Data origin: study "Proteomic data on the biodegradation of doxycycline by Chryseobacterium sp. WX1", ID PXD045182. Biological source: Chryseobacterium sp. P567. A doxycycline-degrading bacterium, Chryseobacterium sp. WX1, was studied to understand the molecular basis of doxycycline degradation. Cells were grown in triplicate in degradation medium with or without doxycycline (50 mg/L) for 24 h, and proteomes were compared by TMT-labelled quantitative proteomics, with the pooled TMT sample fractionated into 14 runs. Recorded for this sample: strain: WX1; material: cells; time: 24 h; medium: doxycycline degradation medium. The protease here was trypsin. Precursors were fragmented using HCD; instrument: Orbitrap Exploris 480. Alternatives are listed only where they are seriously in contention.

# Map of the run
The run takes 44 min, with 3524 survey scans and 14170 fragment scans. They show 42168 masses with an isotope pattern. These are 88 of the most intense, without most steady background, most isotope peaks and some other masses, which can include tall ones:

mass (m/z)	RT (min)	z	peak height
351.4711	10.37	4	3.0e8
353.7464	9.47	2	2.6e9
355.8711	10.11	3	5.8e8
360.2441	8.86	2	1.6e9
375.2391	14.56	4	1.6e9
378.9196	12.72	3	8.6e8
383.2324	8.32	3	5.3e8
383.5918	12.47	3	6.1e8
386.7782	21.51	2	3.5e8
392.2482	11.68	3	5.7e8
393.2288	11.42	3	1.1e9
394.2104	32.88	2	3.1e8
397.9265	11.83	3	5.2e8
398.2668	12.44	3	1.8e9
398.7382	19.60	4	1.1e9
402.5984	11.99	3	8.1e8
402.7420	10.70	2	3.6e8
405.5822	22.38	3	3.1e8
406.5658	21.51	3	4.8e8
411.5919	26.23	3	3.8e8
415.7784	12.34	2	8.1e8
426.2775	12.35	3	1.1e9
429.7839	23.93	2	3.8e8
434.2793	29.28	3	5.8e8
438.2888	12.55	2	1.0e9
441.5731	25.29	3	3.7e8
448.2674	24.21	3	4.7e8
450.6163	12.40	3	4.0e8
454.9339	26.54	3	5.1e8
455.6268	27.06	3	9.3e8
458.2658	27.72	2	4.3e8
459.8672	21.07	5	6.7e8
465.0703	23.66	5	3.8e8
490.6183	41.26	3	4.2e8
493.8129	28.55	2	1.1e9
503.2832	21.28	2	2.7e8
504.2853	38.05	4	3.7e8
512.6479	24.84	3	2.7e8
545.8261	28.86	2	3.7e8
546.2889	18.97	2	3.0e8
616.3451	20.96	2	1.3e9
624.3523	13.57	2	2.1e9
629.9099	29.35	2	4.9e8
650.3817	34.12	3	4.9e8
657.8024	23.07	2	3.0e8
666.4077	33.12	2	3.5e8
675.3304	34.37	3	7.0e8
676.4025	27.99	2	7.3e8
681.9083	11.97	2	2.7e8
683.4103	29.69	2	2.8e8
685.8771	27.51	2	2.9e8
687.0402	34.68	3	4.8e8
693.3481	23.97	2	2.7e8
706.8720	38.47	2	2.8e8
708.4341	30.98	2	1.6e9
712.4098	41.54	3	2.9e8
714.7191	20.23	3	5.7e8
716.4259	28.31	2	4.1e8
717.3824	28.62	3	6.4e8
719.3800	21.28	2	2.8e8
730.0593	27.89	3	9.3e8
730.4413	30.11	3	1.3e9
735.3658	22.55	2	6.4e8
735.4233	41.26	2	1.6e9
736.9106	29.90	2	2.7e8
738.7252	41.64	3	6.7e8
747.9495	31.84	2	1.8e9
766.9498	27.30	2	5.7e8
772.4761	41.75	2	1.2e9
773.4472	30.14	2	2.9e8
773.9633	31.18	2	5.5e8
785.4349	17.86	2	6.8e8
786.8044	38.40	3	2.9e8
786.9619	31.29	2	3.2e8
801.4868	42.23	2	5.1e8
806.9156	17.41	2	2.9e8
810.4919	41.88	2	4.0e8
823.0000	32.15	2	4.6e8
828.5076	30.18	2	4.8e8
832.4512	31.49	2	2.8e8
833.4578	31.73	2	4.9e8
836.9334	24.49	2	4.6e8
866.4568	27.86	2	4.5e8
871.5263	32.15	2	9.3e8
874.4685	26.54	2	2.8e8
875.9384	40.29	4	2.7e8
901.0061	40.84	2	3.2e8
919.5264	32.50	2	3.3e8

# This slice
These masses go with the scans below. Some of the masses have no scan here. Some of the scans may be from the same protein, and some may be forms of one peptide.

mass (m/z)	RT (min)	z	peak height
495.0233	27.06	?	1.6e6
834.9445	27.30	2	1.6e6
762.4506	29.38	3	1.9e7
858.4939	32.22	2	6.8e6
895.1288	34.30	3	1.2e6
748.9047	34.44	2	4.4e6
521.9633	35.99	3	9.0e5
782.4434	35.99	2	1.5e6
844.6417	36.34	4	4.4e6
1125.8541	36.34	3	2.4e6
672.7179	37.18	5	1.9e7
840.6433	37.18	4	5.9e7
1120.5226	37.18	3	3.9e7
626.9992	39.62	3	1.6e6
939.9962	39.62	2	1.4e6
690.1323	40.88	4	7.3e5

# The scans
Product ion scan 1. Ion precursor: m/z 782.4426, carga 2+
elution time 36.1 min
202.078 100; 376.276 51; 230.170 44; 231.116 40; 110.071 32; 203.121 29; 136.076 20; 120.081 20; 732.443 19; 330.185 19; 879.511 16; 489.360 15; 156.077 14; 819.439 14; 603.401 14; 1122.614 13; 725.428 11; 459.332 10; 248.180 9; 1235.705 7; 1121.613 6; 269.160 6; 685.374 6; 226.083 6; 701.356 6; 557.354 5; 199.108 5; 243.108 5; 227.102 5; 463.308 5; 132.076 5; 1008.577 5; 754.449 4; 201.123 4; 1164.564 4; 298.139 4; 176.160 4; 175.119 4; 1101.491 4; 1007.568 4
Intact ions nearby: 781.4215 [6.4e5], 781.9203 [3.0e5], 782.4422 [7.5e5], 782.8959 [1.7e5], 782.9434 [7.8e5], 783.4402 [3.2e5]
Annotation:
  376.276 y1+
  489.360 y2+
  603.401 y3+
  732.443 y4+
  879.511 y5+
  1007.568 y6+
  1121.613 y7+
  231.116 b2+
  330.185 b3+
  685.374 b6+
  203.121 a2+
  243.108 internal NQ
  120.081 imm. F
  230.170 whole tag
  1008.577 y6+ iso1
First choice: MVVLNQFENLK[TMT6plex] (confidence 99%)
From: TetR/AcrR family transcriptional regulator (EU348_21140, A0A411DT59, Chryseobacterium indologenes)

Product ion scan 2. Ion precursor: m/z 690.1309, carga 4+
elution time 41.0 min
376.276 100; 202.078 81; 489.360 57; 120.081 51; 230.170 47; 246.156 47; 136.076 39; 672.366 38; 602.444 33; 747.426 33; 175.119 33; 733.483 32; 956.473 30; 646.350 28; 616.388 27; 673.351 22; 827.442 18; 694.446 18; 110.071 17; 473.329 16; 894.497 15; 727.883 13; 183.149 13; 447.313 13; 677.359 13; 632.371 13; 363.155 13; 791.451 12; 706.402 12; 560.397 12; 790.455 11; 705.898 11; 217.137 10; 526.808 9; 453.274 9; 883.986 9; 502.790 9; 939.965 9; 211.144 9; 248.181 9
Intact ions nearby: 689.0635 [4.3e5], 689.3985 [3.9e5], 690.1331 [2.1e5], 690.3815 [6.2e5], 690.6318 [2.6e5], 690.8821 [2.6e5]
Annotation: no assignments
First choice: unassigned

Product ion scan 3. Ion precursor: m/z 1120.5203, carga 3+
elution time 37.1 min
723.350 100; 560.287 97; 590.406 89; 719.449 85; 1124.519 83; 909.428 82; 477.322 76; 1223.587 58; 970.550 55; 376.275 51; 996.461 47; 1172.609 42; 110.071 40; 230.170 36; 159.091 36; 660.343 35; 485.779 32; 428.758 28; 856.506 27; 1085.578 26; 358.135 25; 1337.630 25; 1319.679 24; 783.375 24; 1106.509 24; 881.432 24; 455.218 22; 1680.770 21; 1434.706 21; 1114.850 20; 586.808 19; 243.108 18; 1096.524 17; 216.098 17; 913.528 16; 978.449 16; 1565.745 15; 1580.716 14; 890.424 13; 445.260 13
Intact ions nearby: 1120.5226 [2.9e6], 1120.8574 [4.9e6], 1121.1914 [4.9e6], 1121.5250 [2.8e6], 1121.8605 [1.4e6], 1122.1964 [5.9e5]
Annotation:
  376.275 y1+
  477.322 y2+
  590.406 y3+
  719.449 y4+
  856.506 y5+
  428.758 y5++
  913.528 y6+
  970.550 y7+
  485.779 y7++
  1085.578 y8+
  1172.609 y9+
  586.808 y9++
  1319.679 y10+
  660.343 y10++
  1434.706 y11+
  1565.745 y12+
  783.375 y12++
  1680.770 y13+
  890.424 y14++
  445.260 b2+
  560.287 b3+
  723.350 b4+
  909.428 b5+
  996.461 b6+
  1124.519 b7+
  1223.587 b8+
  1337.630 b9+
  1580.716 b11+
  978.449 b6-H2O+
  1106.509 b7-H2O+
  881.432 a5+
  1096.524 a7+
  1114.850 precursor-NH3+++
  216.098 internal SQ
  243.108 internal NQ
  358.135 internal NQD
  110.071 imm. H
  159.091 imm. W
  230.170 whole tag
First choice: [TMT6plex]-SQDYWSQVNQDVDMDFSDGGHELTK[TMT6plex] (confidence 99%)
From: TetR/AcrR family transcriptional regulator (EU348_21140, A0A411DT59, Chryseobacterium indologenes)

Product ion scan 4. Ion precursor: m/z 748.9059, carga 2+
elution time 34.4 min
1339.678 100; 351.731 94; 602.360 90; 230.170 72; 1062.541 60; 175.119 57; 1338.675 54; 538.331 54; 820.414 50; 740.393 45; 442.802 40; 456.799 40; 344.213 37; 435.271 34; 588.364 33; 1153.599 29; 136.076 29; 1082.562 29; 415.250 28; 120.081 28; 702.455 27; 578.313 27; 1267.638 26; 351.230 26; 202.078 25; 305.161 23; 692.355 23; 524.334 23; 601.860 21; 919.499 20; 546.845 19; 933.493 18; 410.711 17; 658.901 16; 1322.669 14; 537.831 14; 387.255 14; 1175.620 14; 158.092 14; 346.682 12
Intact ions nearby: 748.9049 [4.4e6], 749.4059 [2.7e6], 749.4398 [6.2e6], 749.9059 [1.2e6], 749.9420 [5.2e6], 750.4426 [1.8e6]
Annotation:
  175.119 y1+
  435.271 y3+
  919.499 y7+
  1082.562 y8+
  1153.599 y9+
  344.213 b1+
  415.250 b2+
  578.313 b3+
  692.355 b4+
  820.414 b5+
  933.493 b6+
  1062.541 b7+
  1175.620 b8+
  158.092 y1-NH3+
  305.161 y2-NH3+
  387.255 a2+
  740.393 precursor-NH3++
  120.081 imm. F
  136.076 imm. Y
  230.170 whole tag
First choice: [TMT6plex]-NAYNQLELFR (confidence 99%)
From: Bacteroides conjugation system ATPase, TraG family (SAMN05421785_11275, A0A1N7QIZ0, Chryseobacterium gambrini)

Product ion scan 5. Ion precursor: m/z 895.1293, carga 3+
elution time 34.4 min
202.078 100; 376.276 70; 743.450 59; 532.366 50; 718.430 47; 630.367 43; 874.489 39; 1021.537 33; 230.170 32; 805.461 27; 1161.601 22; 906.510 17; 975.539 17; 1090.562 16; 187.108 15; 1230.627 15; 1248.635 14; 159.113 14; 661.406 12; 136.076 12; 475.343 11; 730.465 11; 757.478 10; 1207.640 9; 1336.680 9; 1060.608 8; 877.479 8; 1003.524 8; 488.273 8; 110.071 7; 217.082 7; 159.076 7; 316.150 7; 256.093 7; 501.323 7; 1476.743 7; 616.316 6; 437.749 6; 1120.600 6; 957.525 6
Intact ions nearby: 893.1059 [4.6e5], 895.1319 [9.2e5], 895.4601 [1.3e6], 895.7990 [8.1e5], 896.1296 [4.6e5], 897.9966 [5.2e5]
Annotation:
  376.276 y1+
  475.343 y2+
  532.366 y3+
  661.406 y4+
  718.430 y5+
  805.461 y6+
  906.510 y7+
  1021.537 y8+
  1120.600 y9+
  1207.640 y10+
  1336.680 y11+
  501.323 b3+
  630.367 b4+
  743.450 b5+
  874.489 b6+
  975.539 b7+
  1090.562 b8+
  1161.601 b9+
  1248.635 b10+
  1476.743 b12+
  1003.524 y8-H2O+
  957.525 b7-H2O+
  1230.627 b10-H2O+
  159.076 internal AS
  159.113 internal SV-CO
  187.108 internal SV
  217.082 internal TN[Deamidated]
  316.150 internal SVE
  230.170 whole tag
First choice: [TMT6plex]-TGIEIMTN[Deamidated]ASVESVDTSGEGVK[TMT6plex] (confidence 99%)
From: Dihydrolipoyl dehydrogenase (lpdA, A0A411DMB2, Chryseobacterium indologenes)

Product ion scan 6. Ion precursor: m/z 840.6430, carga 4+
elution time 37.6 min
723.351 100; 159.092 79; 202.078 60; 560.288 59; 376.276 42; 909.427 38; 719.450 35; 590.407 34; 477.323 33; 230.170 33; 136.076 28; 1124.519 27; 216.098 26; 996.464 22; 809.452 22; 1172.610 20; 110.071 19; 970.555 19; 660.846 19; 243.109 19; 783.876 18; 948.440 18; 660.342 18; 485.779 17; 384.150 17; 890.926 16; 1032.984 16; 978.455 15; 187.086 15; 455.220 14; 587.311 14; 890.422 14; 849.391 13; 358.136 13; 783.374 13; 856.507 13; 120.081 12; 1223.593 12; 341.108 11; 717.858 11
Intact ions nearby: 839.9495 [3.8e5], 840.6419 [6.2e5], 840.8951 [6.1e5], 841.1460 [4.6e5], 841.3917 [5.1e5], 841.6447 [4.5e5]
Same neutral mass as scan 3, in a different charge state. Shared peaks include scan 3's y4+, y5+, y7+, y7++, y9+, y10++, y12++ and y14++.
Annotation:
  376.276 y1+
  477.323 y2+
  590.407 y3+
  719.450 y4+
  856.507 y5+
  970.555 y7+
  485.779 y7++
  1172.610 y9+
  660.342 y10++
  717.858 y11++
  783.374 y12++
  890.422 y14++
  560.288 b3+
  723.351 b4+
  909.427 b5+
  996.464 b6+
  1124.519 b7+
  1223.593 b8+
  978.455 b6-H2O+
  216.098 internal SQ
  243.109 internal NQ
  358.136 internal NQD
  110.071 imm. H
  120.081 imm. F
  136.076 imm. Y
  159.092 imm. W
  230.170 whole tag
  660.846 y10++ iso1
  783.876 y12++ iso1
  890.926 y14++ iso1
First choice: [TMT6plex]-SQDYWSQVNQDVDMDFSDGGHELTK[TMT6plex] (confidence 99%)
From: TetR/AcrR family transcriptional regulator (EU348_21140, A0A411DT59, Chryseobacterium indologenes)

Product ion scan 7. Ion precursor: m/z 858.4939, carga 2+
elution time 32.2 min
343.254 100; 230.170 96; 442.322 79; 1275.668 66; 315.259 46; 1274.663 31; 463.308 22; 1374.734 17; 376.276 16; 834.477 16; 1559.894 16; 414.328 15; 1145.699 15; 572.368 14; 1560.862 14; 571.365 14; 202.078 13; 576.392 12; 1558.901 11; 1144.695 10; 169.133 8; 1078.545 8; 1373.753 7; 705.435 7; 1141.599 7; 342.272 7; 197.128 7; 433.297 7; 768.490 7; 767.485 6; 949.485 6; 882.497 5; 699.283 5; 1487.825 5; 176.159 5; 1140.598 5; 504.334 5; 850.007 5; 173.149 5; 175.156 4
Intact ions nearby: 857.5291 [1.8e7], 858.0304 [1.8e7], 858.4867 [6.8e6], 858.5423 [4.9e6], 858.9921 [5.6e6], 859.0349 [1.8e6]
Annotation:
  376.276 y1+
  463.308 y2+
  576.392 y3+
  705.435 y4+
  834.477 y5+
  1078.545 y7+
  1274.663 y9+
  343.254 b1+
  442.322 b2+
  767.485 b5+
  1140.598 b8+
  315.259 a1+
  414.328 a2+
  169.133 internal VP-CO
  197.128 internal VP
  699.283 internal PVEDEE
  230.170 whole tag
  1141.599 b8+ iso1
First choice: [TMT6plex]-IVPVEDEEISK[TMT6plex] (confidence 99%)
From: Dihydrolipoyl dehydrogenase (lpdA, A0A411DMB2, Chryseobacterium indologenes)

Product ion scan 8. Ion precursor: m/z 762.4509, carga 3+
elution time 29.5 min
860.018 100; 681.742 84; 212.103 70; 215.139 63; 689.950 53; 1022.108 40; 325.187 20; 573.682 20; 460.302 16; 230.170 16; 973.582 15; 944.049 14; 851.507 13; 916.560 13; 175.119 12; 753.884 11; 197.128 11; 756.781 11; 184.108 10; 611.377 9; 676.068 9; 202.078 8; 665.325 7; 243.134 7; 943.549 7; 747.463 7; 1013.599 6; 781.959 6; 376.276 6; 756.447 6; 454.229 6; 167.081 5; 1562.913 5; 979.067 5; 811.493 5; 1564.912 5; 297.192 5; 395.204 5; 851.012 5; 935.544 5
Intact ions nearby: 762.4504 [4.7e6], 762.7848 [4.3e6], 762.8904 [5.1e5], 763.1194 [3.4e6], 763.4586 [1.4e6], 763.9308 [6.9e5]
Annotation:
  175.119 y1+
  395.204 y3+
  689.950 y8++
  747.463 y9++
  811.493 y10++
  860.018 y11++
  916.560 y12++
  973.582 y13++
  1022.108 y14++
  681.742 y14+++
  243.134 b2+
  454.229 b4+
  851.012 y11-H2O++
  851.507 y11-NH3++
  1013.599 y14-NH3++
  215.139 a2+
  756.447 precursor-H2O+++
  756.781 precursor-NH3+++
  184.108 internal PN-CO
  212.103 internal PN
  325.187 internal LPN
  665.325 internal PNLPQD
  230.170 whole tag
First choice: ELPNLPQDGK[TMT6plex]K[TMT6plex]VIGYR (confidence 99%)
From: Dihydrolipoyl dehydrogenase (lpdA, A0A411DMB2, Chryseobacterium indologenes)

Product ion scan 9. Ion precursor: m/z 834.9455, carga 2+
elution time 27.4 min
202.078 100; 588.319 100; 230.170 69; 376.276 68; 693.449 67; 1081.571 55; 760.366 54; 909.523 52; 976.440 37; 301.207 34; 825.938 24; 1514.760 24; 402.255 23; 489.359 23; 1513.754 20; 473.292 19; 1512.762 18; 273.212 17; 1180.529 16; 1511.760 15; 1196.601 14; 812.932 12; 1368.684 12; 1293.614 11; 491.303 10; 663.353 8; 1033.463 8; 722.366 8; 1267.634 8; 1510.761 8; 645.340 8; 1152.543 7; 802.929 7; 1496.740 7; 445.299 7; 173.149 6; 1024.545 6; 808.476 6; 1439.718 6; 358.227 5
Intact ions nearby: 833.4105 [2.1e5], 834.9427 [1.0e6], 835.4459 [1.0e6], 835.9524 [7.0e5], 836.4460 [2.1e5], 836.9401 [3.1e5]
Annotation:
  376.276 y1+
  489.359 y2+
  693.449 y4+
  808.476 y5+
  909.523 y6+
  1024.545 y7+
  1081.571 y8+
  1196.601 y9+
  1267.634 y10+
  1368.684 y11+
  301.207 b1+
  402.255 b2+
  473.292 b3+
  588.319 b4+
  645.340 b5+
  760.366 b6+
  976.440 b8+
  1033.463 b9+
  1180.529 b10+
  1293.614 b11+
  273.212 a1+
  445.299 a3+
  1152.543 a10+
  825.938 precursor-H2O++
  230.170 whole tag
First choice: [TMT6plex]-ATAN[Deamidated]GN[Deamidated]TDGFIK[TMT6plex] (confidence 99%)
From: Dihydrolipoyl dehydrogenase (lpdA, A0A411DMB2, Chryseobacterium indologenes)

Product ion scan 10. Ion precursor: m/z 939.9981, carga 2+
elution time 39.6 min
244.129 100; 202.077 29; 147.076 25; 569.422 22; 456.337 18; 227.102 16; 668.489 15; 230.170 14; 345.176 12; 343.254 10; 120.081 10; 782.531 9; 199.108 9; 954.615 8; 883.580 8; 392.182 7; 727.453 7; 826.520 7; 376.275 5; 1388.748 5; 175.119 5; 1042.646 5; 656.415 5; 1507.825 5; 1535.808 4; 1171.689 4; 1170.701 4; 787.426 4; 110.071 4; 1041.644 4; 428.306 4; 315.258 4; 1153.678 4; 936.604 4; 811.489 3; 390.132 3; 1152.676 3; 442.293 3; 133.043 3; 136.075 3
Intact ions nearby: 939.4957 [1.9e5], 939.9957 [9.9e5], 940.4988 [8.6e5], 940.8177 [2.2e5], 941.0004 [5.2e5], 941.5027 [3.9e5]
Annotation:
  147.076 y1+
  244.129 y2+
  345.176 y3+
  343.254 b1+
  456.337 b2+
  569.422 b3+
  668.489 b4+
  782.531 b5+
  883.580 b6+
  954.615 b7+
  1041.644 b8+
  1170.701 b9+
  227.102 y2-NH3+
  936.604 b7-H2O+
  1152.676 b9-H2O+
  315.258 a1+
  199.108 internal TP
  120.081 imm. F
  133.043 imm. C(cam)
  230.170 whole tag
  1153.678 b9-H2O+ iso1
First choice: [TMT6plex]-ILIVNTASEC[Carbamidomethyl]GFTPQ (confidence 99%)
From: Glutathione peroxidase (EG352_04020, A0A2P1DVY3, Chryseobacterium indologenes)

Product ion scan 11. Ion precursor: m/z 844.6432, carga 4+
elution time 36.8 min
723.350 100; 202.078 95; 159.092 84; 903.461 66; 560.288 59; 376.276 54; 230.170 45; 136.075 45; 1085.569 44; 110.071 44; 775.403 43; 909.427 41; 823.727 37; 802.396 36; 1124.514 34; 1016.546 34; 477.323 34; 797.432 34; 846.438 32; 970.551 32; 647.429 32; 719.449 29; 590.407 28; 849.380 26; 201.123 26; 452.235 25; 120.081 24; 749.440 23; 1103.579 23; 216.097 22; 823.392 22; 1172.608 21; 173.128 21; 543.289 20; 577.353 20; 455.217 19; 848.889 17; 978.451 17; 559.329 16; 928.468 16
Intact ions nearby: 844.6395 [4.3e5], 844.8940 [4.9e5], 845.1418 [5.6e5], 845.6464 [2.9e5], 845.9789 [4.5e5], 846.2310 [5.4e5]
Relative to scan 6, the neutral mass is about 16.00 Da heavier. Shared peaks include that scan's b5+, b7+, y1+, y2+, y3+, y4+, y7+ and y9+.
Annotation:
  376.276 y1+
  477.323 y2+
  590.407 y3+
  719.449 y4+
  970.551 y7+
  1085.569 y8+
  543.289 y8++
  1172.608 y9+
  848.889 y13++
  560.288 b3+
  723.350 b4+
  909.427 b5+
  1124.514 b7+
  978.451 b6-H2O+
  216.097 internal SQ
  110.071 imm. H
  120.081 imm. F
  136.075 imm. Y
  159.092 imm. W
  230.170 whole tag
First choice: [TMT6plex]-SQDYWSQVNQDVDM[Oxidation]DFSDGGHELTK[TMT6plex] (confidence 99%)
From: TetR/AcrR family transcriptional regulator (EU348_21140, A0A411DT59, Chryseobacterium indologenes)

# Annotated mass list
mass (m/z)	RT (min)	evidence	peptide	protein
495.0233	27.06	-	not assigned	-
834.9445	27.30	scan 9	[TMT6plex]-ATAN[Deamidated]GN[Deamidated]TDGFIK[TMT6plex]	lpdA
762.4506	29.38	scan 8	ELPNLPQDGK[TMT6plex]K[TMT6plex]VIGYR	lpdA
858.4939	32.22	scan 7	[TMT6plex]-IVPVEDEEISK[TMT6plex]	lpdA
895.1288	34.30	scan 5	[TMT6plex]-TGIEIMTN[Deamidated]ASVESVDTSGEGVK[TMT6plex]	lpdA
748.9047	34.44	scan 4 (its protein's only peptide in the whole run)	[TMT6plex]-NAYNQLELFR	Bacteroides conjugation system ATPase, TraG family (A0A1N7QIZ0) (rests on one peptide)
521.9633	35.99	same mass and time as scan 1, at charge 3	MVVLNQFENLK[TMT6plex]	TetR/AcrR family transcriptional regulator (A0A411DT59)
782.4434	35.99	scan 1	MVVLNQFENLK[TMT6plex]	TetR/AcrR family transcriptional regulator (A0A411DT59)
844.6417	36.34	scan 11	[TMT6plex]-SQDYWSQVNQDVDM[Oxidation]DFSDGGHELTK[TMT6plex]	TetR/AcrR family transcriptional regulator (A0A411DT59)
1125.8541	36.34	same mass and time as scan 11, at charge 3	[TMT6plex]-SQDYWSQVNQDVDM[Oxidation]DFSDGGHELTK[TMT6plex]	TetR/AcrR family transcriptional regulator (A0A411DT59)
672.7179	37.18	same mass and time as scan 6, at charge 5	[TMT6plex]-SQDYWSQVNQDVDMDFSDGGHELTK[TMT6plex]	TetR/AcrR family transcriptional regulator (A0A411DT59)
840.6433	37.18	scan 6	[TMT6plex]-SQDYWSQVNQDVDMDFSDGGHELTK[TMT6plex]	TetR/AcrR family transcriptional regulator (A0A411DT59)
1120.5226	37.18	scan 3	[TMT6plex]-SQDYWSQVNQDVDMDFSDGGHELTK[TMT6plex]	TetR/AcrR family transcriptional regulator (A0A411DT59)
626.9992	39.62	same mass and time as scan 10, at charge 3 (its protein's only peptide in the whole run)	[TMT6plex]-ILIVNTASEC[Carbamidomethyl]GFTPQ	Glutathione peroxidase (A0A2P1DVY3) (rests on one peptide)
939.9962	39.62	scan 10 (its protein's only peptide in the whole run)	[TMT6plex]-ILIVNTASEC[Carbamidomethyl]GFTPQ	Glutathione peroxidase (A0A2P1DVY3) (rests on one peptide)
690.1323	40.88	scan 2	not assigned	-

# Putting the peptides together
- Scans 1, 3, 6 and 11: 2 peptides of TetR/AcrR family transcriptional regulator (EU348_21140, A0A411DT59, Chryseobacterium indologenes). These scans cover residues 69-104 of its 210 residues.
- Scans 5, 7, 8 and 9: 4 peptides of Dihydrolipoyl dehydrogenase (lpdA, A0A411DMB2, Chryseobacterium indologenes). These scans cover residues 147-162, 206-216, 225-246 and 383-394 of its 462 residues.